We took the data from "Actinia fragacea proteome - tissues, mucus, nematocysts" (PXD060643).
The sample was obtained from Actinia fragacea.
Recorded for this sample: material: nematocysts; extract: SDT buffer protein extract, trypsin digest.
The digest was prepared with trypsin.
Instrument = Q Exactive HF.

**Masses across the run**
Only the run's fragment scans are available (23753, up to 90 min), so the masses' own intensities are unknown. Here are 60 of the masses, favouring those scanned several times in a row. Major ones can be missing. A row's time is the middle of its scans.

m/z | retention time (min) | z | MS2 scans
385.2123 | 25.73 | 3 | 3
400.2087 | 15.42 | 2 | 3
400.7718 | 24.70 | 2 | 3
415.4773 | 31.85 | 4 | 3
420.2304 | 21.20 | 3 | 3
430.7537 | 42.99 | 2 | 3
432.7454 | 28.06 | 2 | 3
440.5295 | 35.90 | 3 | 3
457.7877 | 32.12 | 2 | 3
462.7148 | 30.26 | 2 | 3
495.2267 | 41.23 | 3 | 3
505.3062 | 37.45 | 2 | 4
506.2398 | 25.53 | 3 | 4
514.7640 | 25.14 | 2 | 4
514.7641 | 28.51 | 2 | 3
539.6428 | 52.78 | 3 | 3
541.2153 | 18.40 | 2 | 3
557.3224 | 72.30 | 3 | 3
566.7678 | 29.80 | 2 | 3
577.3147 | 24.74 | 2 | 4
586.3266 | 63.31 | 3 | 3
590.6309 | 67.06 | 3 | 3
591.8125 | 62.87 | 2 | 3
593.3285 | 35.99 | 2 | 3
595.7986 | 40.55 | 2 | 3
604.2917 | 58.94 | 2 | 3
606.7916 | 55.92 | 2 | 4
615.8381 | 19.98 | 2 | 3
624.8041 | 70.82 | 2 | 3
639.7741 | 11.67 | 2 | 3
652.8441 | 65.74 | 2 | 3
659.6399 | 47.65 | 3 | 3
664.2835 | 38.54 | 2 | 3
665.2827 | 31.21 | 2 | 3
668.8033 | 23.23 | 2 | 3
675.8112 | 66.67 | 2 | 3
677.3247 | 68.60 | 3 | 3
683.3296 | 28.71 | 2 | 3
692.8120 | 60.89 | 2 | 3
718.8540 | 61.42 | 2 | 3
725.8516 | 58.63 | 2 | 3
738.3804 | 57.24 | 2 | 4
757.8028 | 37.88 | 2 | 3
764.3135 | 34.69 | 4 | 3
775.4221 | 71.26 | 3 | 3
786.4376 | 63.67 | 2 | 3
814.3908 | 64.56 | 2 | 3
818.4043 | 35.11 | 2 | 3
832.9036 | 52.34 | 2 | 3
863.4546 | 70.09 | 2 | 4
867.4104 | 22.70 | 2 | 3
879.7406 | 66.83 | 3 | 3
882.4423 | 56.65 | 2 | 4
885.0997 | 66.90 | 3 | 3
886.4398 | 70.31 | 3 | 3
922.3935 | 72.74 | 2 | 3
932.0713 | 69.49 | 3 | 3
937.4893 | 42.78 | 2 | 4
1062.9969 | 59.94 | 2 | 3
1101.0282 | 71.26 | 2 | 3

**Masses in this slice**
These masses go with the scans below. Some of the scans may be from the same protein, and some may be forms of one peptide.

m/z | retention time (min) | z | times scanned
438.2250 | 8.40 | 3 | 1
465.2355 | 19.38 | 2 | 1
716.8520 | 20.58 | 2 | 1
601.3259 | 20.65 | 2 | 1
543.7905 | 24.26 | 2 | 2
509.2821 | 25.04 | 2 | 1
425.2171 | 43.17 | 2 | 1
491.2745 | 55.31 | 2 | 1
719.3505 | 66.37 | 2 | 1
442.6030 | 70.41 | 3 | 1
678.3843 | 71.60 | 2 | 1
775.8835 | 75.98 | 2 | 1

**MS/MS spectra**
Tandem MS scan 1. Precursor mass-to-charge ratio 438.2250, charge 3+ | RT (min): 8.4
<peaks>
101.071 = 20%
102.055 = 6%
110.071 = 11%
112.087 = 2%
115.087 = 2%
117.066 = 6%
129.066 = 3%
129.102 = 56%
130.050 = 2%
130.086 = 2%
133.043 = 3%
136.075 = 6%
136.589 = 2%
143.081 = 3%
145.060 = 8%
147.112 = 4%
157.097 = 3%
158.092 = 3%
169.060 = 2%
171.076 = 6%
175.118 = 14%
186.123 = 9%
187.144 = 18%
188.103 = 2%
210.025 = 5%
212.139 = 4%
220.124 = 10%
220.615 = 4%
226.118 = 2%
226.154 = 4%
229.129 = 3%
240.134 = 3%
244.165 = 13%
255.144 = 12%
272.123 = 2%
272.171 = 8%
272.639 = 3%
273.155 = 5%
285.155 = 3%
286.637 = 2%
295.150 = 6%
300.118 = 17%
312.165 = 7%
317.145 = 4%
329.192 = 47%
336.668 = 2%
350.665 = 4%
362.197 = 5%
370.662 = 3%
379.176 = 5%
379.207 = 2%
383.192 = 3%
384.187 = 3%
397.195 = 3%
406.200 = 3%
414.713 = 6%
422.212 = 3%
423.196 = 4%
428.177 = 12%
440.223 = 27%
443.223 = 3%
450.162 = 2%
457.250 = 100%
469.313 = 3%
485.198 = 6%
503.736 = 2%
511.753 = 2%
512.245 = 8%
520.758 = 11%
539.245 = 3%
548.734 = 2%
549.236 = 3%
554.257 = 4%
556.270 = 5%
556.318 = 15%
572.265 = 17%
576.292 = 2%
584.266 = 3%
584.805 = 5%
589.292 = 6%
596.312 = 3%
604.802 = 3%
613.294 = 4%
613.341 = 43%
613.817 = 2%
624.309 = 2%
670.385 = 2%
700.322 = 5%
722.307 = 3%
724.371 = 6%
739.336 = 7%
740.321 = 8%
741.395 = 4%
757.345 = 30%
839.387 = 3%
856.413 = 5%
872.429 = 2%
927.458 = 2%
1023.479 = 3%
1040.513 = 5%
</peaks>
Leading candidate: SGKP[+15.9949]GEQGVQGPR
Est. probability: 0.90
Close rivals: nothing close
Peaks accounted for: {"y4": 457.250, "int(GV-28)": 129.102, "y3": 329.192, "y6": 613.341, "b8": 757.345, "y4-17": 440.223, "immonium Q": 101.071, "int(P[+15.9949]GE)": 300.118, "b6": 572.265, "y5": 556.318, "y1": 175.118, "int(P[+15.9949]GEQ)": 428.177, "b3-18": 255.144, "y10^2+": 520.758, "int(GK)": 186.123, "b8-17": 740.321, "b2": 145.060, "y2": 272.171, "b11-18^2+": 512.245, "y3-17": 312.165, "b8-18": 739.336, "a2": 117.066, "y7-17": 724.371, "int(P[+15.9949]GEQG)": 485.198, "immonium E": 102.055, "int(P[+15.9949]G)": 171.076, "b8^2+": 379.176, "b9": 856.413, "y10": 1040.513, "b3": 273.155, "y11^2+": 584.805, "b7": 700.322, "y4-17^2+": 220.615, "b7^2+": 350.665, "y7": 741.395, "b6-18": 554.257, "y12-17^2+": 604.802, "int(P[+15.9949]GEQGV)": 584.266, "b8-17^2+": 370.662, "b5": 443.223, "y1-17": 158.092, "b11-18": 1023.479, "b9-17": 839.387, "y6-17": 596.312, "y4^2+": 229.129, "int(GV)": 157.097, "int(QGV)": 285.155, "int(P[+15.9949]G-28)": 143.081, "y2^2+": 136.589, "y11-17^2+": 576.292, "b6^2+": 286.637, "y9": 927.458, "y10-18^2+": 511.753, "immonium R-17": 112.087}

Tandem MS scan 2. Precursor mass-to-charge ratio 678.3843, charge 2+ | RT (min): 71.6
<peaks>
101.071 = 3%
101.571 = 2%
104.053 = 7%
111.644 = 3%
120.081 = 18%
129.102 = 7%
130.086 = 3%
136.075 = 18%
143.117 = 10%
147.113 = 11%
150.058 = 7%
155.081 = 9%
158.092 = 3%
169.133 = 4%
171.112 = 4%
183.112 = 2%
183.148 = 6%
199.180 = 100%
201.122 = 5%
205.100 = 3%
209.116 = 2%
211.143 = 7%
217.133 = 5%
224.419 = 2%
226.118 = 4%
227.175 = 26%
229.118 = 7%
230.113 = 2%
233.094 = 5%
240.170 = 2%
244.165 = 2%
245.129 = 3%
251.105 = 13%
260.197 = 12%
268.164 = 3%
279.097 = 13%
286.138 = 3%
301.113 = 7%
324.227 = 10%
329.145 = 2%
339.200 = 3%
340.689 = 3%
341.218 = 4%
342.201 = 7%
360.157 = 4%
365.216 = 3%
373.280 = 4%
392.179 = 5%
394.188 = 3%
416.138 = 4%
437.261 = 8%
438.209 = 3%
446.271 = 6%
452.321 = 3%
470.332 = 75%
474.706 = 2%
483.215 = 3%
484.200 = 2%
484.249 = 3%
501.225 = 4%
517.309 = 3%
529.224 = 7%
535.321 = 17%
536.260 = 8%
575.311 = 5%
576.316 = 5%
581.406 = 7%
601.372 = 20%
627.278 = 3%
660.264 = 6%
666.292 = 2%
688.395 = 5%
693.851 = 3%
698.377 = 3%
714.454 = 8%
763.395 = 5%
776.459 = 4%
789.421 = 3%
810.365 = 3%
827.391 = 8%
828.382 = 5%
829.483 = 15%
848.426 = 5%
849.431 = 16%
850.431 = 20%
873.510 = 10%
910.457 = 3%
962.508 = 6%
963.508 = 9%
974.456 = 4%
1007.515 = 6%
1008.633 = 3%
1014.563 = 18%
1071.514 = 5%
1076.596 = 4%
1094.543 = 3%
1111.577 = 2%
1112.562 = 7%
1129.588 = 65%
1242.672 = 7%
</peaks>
Leading candidate: IIDGQDLMPLLK
Est. probability: 0.99
Close rivals: nothing close
Peaks accounted for: {"a2": 199.180, "y4": 470.332, "y10": 1129.588, "b2": 227.175, "y5": 601.372, "y9": 1014.563, "y7": 829.483, "y2": 260.197, "y1": 147.113, "int(PLL)": 324.227, "y6": 714.454, "b3": 342.201, "int(ID)": 229.118, "int(PL)": 211.143, "int(DGQ)": 301.113, "immonium M": 104.053, "y10-17": 1112.562, "y11": 1242.672, "y1-18": 129.102, "int(PL-28)": 183.148, "int(ID-28)": 201.122, "int(DGQD)": 416.138, "y3": 373.280, "int(DLM)": 360.157, "y1-17": 130.086, "immonium Q": 101.071, "y4-18": 452.321, "int(LM)": 245.129, "y10-18": 1111.577}
Probable co-eluting peptide: GIDPFSLDM[+15.9949]FAK [z=2] - b2 171.112, b3 286.138, y3 365.216, y5 627.278, y7 827.391, y8 974.456, y9 1071.514

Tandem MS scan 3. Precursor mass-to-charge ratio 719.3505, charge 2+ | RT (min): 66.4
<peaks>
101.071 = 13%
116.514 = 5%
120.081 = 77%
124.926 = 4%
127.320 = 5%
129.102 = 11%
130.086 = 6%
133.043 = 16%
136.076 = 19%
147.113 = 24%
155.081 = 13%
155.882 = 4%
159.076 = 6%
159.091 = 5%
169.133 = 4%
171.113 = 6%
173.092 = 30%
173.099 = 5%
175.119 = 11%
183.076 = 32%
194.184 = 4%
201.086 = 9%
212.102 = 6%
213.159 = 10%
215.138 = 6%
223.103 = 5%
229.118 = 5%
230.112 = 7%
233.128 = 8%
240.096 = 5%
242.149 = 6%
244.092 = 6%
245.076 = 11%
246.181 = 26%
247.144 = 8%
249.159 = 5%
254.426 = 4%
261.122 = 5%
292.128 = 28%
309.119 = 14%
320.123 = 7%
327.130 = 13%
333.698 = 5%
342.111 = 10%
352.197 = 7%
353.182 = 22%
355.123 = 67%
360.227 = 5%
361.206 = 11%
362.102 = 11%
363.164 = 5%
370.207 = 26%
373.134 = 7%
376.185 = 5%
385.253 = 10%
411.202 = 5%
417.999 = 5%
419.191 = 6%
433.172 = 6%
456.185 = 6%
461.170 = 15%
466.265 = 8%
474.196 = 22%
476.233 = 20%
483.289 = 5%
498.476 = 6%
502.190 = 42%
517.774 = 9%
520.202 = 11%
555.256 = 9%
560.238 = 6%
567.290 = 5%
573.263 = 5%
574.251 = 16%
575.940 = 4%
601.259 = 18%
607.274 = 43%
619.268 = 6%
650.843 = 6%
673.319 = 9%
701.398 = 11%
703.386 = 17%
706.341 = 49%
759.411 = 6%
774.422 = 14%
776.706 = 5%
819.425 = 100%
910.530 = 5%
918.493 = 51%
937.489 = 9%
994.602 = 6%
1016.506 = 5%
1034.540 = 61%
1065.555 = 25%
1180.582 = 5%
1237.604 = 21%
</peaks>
Leading candidate: EAGDFVLVMDDVK
Est. probability: 0.99
Close rivals: nothing close
Peaks accounted for: {"y7": 819.425, "immonium F": 120.081, "b4-18": 355.123, "y8": 918.493, "y6": 706.341, "y5": 607.274, "b5-18": 502.190, "b2-18": 183.076, "a2": 173.092, "y2": 246.181, "y9": 1065.555, "y1": 147.113, "y11": 1237.604, "y4": 476.233, "b6-18": 601.259, "int(VMDD)": 461.170, "int(MDD)": 362.102, "y3": 361.206, "y1-18": 129.102, "b5": 520.202, "int(VL)": 213.159, "b2": 201.086, "int(FV)": 247.144, "b4": 373.134, "a3": 230.112, "int(GDF)": 320.123, "b6": 619.268, "y1-17": 130.086, "int(GDFV)": 419.191, "int(AGD)": 244.092, "y10": 1180.582, "int(FVL)": 360.227, "b3-18": 240.096}

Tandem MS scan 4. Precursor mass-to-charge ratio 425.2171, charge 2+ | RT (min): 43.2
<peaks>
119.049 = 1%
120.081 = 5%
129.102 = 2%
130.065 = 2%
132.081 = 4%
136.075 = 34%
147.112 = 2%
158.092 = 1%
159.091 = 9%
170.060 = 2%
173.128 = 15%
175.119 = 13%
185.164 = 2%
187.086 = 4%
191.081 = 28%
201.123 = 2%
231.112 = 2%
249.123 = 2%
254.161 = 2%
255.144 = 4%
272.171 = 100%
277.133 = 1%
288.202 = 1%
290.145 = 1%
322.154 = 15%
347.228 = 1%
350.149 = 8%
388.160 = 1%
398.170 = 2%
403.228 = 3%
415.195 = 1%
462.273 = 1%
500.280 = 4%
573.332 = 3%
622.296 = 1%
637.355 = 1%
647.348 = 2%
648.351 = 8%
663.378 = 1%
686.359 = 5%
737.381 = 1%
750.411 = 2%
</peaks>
Leading candidate: unidentified

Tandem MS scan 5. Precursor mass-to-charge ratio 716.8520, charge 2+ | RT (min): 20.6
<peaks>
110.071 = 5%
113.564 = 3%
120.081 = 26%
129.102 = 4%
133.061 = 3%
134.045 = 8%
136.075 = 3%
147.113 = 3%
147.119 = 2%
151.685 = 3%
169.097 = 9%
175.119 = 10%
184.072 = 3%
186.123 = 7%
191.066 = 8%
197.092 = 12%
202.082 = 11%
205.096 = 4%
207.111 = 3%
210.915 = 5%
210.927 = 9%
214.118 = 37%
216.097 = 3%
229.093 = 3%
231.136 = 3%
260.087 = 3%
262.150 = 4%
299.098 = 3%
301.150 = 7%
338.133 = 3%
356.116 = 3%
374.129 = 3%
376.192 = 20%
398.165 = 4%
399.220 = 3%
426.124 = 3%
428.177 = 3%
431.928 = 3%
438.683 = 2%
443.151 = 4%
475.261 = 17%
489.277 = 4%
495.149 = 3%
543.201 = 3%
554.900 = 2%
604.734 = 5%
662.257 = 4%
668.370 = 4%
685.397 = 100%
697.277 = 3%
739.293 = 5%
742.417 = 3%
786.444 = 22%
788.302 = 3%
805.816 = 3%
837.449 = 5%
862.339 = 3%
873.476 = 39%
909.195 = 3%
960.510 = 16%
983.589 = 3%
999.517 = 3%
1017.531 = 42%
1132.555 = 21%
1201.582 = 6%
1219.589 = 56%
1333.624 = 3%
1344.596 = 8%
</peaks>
Leading candidate: VNSDGSSTPIVNSR
Est. probability: 0.99
Close rivals: nothing close
Peaks accounted for: {"y6": 685.397, "y12": 1219.589, "y10": 1017.531, "y8": 873.476, "b2": 214.118, "y7": 786.444, "y11": 1132.555, "y3": 376.192, "y4": 475.261, "y9": 960.510, "b2-17": 197.092, "int(NS)": 202.082, "y1": 175.119, "b3": 301.150, "a2": 186.123, "y12-18": 1201.582, "y6-17": 668.370, "b4-18": 398.165, "y2": 262.150, "int(NS-18)": 184.072, "int(NSDG)": 374.129, "y10-18": 999.517, "int(STPI)": 399.220, "int(SDG)": 260.087, "y13": 1333.624, "b6-17": 543.201}

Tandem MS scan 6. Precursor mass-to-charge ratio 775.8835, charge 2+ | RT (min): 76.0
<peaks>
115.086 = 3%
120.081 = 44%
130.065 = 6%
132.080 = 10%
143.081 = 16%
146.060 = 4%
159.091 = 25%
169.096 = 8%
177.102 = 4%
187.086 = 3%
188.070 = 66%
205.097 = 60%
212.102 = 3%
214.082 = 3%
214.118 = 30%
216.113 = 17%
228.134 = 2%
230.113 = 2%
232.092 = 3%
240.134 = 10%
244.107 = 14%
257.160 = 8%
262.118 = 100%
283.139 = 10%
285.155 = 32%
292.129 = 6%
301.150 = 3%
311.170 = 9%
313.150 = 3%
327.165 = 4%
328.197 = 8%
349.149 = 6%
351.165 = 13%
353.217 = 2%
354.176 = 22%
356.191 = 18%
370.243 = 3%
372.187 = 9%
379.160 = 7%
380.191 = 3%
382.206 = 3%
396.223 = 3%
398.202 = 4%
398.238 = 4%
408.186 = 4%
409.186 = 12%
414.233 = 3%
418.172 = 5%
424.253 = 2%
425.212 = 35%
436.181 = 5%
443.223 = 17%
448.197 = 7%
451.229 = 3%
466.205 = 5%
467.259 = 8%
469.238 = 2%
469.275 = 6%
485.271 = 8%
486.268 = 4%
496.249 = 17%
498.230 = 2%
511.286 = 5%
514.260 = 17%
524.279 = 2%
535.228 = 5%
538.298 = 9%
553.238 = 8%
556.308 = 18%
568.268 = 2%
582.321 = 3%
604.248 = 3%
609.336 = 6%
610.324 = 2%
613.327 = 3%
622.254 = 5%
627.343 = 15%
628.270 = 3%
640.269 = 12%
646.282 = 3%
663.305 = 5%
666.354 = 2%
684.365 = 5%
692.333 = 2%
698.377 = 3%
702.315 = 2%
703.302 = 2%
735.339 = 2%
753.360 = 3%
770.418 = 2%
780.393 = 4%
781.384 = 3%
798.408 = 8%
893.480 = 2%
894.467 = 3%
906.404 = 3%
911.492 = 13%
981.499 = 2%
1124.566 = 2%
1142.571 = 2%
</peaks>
Leading candidate: AAAAASALGNISSGFGW
Est. probability: 0.99
Close rivals: nothing close
Peaks accounted for: {"y2": 262.118, "y1": 205.097, "immonium F": 120.081, "b6-18": 425.212, "b4": 285.155, "b3": 214.118, "immonium W": 159.091, "b5": 356.191, "b6": 443.223, "b7-18": 496.249, "b7": 514.260, "b2": 143.081, "b8": 627.343, "y2-18": 244.107, "b11": 911.492, "y3": 409.186, "y6": 640.269, "int(GNIS)": 372.187, "b10": 798.408, "y5": 553.238, "a4": 257.160, "a5": 328.197, "y4-18": 448.197, "int(SSGF)": 379.160, "b8-18": 609.336, "int(SGFG)": 349.149, "int(SGF)": 292.129, "y6-18": 622.254, "y4": 466.205, "b9": 684.365, "y5-18": 535.228, "int(LGNI)": 398.238, "b10-18": 780.393, "a7": 486.268, "b10-17": 781.384, "int(AAAS)": 301.150, "a2": 115.086, "b11-17": 894.467, "y7": 753.360, "y9-18": 906.404, "int(SSG)": 232.092, "int(AAS-18)": 212.102, "y1-18": 187.086, "int(SSG-18)": 214.082, "b14": 1142.571, "b11-18": 893.480, "int(AAS)": 230.113, "int(NI)": 228.134, "b14-18": 1124.566, "b9-18": 666.354, "y7-18": 735.339, "a10": 770.418, "b12-17": 981.499}

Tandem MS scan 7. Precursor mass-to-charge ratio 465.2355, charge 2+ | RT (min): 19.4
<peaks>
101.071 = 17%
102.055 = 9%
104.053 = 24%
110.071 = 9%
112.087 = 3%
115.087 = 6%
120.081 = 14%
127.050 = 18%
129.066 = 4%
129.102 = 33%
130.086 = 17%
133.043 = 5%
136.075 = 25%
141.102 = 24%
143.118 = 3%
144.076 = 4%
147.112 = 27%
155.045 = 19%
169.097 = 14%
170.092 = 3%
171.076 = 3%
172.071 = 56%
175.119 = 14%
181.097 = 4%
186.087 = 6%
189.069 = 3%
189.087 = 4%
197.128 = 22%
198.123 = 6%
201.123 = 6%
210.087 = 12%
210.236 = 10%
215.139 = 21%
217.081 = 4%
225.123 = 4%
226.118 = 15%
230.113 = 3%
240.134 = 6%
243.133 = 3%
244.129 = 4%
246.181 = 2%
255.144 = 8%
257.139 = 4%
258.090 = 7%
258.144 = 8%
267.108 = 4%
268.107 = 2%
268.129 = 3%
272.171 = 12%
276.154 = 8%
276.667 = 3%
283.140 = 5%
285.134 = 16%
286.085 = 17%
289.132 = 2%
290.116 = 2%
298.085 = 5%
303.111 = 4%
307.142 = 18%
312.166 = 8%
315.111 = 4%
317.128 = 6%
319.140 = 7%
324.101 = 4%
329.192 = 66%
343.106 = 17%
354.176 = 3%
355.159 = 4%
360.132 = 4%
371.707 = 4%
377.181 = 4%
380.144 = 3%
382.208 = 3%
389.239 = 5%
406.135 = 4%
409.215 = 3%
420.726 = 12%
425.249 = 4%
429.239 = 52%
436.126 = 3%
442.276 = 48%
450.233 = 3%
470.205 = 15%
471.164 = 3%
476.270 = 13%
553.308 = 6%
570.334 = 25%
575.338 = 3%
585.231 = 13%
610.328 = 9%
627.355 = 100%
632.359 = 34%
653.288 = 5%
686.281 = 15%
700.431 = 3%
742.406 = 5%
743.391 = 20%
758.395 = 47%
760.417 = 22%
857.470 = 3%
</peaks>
Leading candidate: GNMGQIGPR
Est. probability: 0.99
Close rivals: nothing close
Peaks accounted for: {"y6": 627.355, "y3": 329.192, "b2": 172.071, "y4": 442.276, "y7": 758.395, "y5": 570.334, "immonium M": 104.053, "b2-17": 155.045, "immonium Q": 101.071, "b3-17": 286.085, "b4-17": 343.106, "y1": 175.119, "y2": 272.171, "y6-17": 610.328, "y3-17": 312.166, "y2-17": 255.144, "int(MGQ)": 317.128, "y5-17": 553.308, "int(GQ)": 186.087, "a2": 144.076, "y4-17": 425.249, "b3": 303.111, "b4": 360.132, "b5-17": 471.164, "immonium R-17": 112.087, "int(MG)": 189.069}

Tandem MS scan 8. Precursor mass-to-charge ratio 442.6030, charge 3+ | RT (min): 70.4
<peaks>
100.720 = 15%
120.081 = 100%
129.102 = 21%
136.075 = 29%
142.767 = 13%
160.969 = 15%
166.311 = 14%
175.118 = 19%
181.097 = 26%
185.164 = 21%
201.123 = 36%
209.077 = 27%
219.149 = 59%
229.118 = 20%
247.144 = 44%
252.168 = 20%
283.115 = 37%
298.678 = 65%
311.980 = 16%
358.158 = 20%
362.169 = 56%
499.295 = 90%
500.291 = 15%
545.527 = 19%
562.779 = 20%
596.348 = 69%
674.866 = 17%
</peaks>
Leading candidate: VFLVSALPGGLPR
Est. probability: 0.90
Close rivals: nothing close
Peaks accounted for: {"immonium F": 120.081, "y5": 499.295, "y6": 596.348, "y6^2+": 298.678, "a2": 219.149, "b2": 247.144, "y1": 175.118}

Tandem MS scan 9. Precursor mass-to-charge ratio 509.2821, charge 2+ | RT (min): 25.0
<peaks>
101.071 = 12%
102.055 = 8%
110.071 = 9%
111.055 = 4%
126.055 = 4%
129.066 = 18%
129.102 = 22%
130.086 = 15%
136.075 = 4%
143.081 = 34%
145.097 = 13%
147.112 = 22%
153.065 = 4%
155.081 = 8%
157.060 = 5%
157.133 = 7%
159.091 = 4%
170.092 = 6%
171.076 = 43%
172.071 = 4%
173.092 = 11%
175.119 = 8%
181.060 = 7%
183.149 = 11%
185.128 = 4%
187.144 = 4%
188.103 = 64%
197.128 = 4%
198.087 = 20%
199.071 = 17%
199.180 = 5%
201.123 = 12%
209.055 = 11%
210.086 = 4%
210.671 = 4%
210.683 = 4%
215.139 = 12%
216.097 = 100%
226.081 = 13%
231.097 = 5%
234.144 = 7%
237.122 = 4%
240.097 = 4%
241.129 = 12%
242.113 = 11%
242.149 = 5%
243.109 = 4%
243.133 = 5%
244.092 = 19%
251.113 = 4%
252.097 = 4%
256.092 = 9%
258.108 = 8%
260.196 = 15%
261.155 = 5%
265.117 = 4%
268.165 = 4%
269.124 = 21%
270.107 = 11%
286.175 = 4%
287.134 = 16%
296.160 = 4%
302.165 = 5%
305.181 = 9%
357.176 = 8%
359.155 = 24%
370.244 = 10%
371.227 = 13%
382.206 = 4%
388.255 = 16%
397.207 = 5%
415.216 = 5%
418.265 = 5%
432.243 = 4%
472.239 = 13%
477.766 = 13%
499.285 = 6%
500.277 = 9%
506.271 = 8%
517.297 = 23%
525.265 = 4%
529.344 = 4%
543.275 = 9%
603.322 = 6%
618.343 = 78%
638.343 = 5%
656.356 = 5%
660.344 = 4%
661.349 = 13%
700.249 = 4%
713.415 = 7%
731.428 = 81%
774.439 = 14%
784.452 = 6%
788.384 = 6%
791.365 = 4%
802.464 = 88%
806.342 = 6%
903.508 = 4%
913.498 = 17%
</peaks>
Leading candidate: NTALTEQLK
Est. probability: 0.99
Close rivals: nothing close
Peaks accounted for: {"b2": 216.097, "y7": 802.464, "y6": 731.428, "y5": 618.343, "a2": 188.103, "int(TEQ)": 359.155, "y4": 517.297, "y1": 147.112, "y1-18": 129.102, "b3-18": 269.124, "b2-18": 198.087, "b2-17": 199.071, "b3": 287.134, "y3": 388.255, "y2": 260.196, "y1-17": 130.086, "int(LTEQ)": 472.239, "int(TA-28)": 145.097, "y3-17": 371.227, "immonium Q": 101.071, "int(LT)": 215.139, "b3-17": 270.107, "int(TA)": 173.092, "y3-18": 370.244, "prec-18^2+": 500.277, "int(TA-18)": 155.081, "immonium E": 102.055, "int(EQ)": 258.108, "y6-18": 713.415, "int(AL-28)": 157.133, "y4-18": 499.285, "y7-18": 784.452, "int(TE)": 231.097, "int(ALTE)": 415.216, "int(QL)": 242.149, "int(AL)": 185.128, "int(TAL)": 286.175, "y8": 903.508, "int(TAL-18)": 268.165, "int(LT-28)": 187.144, "int(LT-18)": 197.128, "b4-18": 382.206, "int(EQ-18)": 240.097}

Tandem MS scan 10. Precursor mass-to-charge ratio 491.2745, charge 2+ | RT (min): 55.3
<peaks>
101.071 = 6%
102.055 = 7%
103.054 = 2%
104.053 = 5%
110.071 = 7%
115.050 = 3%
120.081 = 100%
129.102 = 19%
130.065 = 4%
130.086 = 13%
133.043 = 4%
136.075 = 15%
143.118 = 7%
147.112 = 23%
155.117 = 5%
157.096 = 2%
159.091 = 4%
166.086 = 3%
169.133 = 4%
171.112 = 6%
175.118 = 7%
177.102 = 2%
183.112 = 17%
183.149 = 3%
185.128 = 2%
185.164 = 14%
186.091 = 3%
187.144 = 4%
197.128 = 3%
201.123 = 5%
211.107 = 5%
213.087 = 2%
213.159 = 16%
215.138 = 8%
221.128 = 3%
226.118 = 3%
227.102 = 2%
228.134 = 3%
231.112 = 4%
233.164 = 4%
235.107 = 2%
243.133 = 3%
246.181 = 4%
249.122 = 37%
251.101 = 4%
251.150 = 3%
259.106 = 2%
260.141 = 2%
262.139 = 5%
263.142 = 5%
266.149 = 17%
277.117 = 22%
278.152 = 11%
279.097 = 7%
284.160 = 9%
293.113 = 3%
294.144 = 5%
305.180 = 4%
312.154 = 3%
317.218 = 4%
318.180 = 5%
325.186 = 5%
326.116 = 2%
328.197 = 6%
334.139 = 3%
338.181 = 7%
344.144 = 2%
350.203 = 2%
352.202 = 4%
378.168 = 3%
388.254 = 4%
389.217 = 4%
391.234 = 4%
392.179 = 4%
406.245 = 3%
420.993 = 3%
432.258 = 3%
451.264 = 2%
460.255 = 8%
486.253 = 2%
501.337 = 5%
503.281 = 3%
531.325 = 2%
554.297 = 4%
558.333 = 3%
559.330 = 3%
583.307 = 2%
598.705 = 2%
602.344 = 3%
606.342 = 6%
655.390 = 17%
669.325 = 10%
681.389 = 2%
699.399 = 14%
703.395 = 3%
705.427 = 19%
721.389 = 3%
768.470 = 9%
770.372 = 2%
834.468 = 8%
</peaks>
Leading candidate: FEGFLAAVK
Est. probability: 0.99
Close rivals: nothing close
Peaks accounted for: {"immonium F": 120.081, "a2": 249.122, "y1": 147.112, "b2": 277.117, "y7": 705.427, "y1-18": 129.102, "y1-17": 130.086, "y8": 834.468, "immonium E": 102.055, "y5": 501.337, "int(GFL)": 318.180, "y2": 246.181, "y4": 388.254, "y3": 317.218, "int(GFLA)": 389.217, "b3": 334.139, "b2-18": 259.106}

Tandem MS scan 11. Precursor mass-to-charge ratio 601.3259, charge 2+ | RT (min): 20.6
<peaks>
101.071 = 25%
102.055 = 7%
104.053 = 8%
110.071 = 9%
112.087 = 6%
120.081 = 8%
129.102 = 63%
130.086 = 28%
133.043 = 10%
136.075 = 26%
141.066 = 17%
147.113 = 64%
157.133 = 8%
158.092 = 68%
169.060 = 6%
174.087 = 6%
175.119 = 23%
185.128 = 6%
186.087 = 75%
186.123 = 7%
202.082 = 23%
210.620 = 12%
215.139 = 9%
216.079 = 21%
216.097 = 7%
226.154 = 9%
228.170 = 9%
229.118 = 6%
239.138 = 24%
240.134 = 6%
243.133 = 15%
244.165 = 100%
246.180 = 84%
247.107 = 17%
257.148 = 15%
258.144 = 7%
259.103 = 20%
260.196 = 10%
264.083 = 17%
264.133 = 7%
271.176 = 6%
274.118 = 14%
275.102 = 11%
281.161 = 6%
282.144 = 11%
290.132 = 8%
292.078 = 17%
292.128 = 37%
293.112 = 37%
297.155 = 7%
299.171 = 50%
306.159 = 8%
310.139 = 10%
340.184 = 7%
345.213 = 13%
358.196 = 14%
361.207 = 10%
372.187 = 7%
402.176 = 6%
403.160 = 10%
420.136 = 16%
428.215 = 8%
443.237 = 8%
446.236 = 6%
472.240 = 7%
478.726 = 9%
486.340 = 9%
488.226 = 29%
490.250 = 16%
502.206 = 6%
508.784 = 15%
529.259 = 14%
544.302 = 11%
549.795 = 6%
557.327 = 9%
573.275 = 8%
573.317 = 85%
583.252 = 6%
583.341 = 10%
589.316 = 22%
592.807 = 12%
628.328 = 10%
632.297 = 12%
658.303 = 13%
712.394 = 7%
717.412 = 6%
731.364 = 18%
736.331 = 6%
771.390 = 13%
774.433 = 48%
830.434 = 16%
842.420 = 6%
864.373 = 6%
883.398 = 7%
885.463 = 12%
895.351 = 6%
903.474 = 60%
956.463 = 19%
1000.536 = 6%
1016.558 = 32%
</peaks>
Leading candidate: unknown

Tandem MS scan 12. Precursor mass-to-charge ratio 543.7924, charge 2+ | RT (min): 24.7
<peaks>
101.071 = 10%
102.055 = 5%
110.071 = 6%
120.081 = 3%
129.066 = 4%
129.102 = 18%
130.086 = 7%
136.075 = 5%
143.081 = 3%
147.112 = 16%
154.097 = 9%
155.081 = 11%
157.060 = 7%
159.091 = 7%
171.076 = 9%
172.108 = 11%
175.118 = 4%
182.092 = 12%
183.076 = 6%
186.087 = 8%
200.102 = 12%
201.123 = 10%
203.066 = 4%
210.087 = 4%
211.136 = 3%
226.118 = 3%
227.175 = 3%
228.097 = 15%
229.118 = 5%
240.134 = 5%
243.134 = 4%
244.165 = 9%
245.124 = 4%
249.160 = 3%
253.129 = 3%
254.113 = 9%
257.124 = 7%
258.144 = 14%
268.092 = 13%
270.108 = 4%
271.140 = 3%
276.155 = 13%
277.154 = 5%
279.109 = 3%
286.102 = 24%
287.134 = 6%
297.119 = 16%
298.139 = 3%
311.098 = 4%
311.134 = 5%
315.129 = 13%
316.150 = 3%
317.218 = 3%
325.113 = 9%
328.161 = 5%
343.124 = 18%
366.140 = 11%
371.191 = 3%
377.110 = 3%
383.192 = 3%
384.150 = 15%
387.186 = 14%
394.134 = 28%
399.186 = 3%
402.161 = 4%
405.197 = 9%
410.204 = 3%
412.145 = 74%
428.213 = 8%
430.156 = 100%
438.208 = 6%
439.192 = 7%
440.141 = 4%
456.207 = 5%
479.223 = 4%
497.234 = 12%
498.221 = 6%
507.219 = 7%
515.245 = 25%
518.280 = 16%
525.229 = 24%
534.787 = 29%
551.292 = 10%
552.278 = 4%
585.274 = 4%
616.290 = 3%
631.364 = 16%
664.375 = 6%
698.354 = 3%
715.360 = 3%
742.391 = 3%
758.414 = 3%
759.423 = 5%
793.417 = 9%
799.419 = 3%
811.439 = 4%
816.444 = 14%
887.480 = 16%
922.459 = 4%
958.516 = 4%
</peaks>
Leading candidate: QAAGQLLEEK
Est. probability: 0.99
Close rivals: nothing close
Peaks accounted for: {"prec-18^2+": 534.787, "y1-18": 129.102, "y1": 147.112, "y5": 631.364, "y4": 518.280, "y8": 887.480, "y7": 816.444, "y3-18": 387.186, "y2-18": 258.144, "y2": 276.155, "b2-18": 182.092, "b2": 200.102, "a2": 172.108, "b6-18": 551.292, "a1": 101.071, "y3": 405.197, "b3-17": 254.113, "b8-18": 793.417, "b5-17": 439.192, "y1-17": 130.086, "int(AGQ)": 257.124, "b7-18": 664.375, "b5-18": 438.208, "b2-17": 183.076, "b4-17": 311.134, "b4": 328.161, "immonium E": 102.055, "y6": 759.423, "b6-17": 552.278, "b9-18": 922.459, "y9": 958.516, "y6-17": 742.391, "b3-18": 253.129, "y7-17": 799.419, "b3": 271.140}

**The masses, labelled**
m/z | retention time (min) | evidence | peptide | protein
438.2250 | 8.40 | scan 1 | SGKP[+15.9949]GEQGVQGPR | Collagen alpha-1(I) chain-like (A0A6P8I0K1)
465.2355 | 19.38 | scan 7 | GNMGQIGPR | Collagen alpha-1(I) chain-like (A0A6P8I0K1)
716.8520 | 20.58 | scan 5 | VNSDGSSTPIVNSR | Uncharacterized protein LOC116292502 (A0A6P8HH17)
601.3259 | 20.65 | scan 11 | unlabelled | -
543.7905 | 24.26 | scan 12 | QAAGQLLEEK | Uncharacterized protein LOC116292502 (A0A6P8HH17)
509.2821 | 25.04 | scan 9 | NTALTEQLK | Flagellar radial spoke protein 2-like (A0A6P8INH3)
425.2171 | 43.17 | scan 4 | unlabelled | -
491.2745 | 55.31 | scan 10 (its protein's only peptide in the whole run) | FEGFLAAVK | Uncharacterized protein LOC116302084 isoform X1 (A0A6P8IL38) (rests on one peptide)
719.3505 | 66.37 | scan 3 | EAGDFVLVMDDVK | Uncharacterized protein LOC116292502 (A0A6P8HH17)
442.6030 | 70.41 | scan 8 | VFLVSALPGGLPR | Uncharacterized protein LOC116287108 (A0A6P8HA61)
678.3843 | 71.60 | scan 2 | IIDGQDLMPLLK | Uncharacterized protein LOC116287108 (A0A6P8HA61)
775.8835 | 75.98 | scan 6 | AAAAASALGNISSGFGW | Flagellar radial spoke protein 2-like (A0A6P8INH3)

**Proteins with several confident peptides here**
- Scans 1 and 7: 2 peptides of Collagen alpha-1(I) chain-like (LOC116294868, A0A6P8I0K1, Actinia tenebrosa). These scans cover residues 291-303 and 1105-1113 of its 1413 residues.
- Scans 2 and 8: 2 peptides of Uncharacterized protein LOC116287108 (LOC116287108, A0A6P8HA61, Actinia tenebrosa). These scans cover residues 780-792 and 1095-1106 of its 1256 residues.
- Scans 3, 5 and 12: 3 peptides of Uncharacterized protein LOC116292502 (LOC116292502, A0A6P8HH17, Actinia tenebrosa). These scans cover residues 202-211, 322-335 and 424-436 of its 507 residues.
- Scans 6 and 9: 2 peptides of Flagellar radial spoke protein 2-like (LOC116303235, A0A6P8INH3, Actinia tenebrosa). These scans cover residues 28-36 and 171-187 of its 187 residues.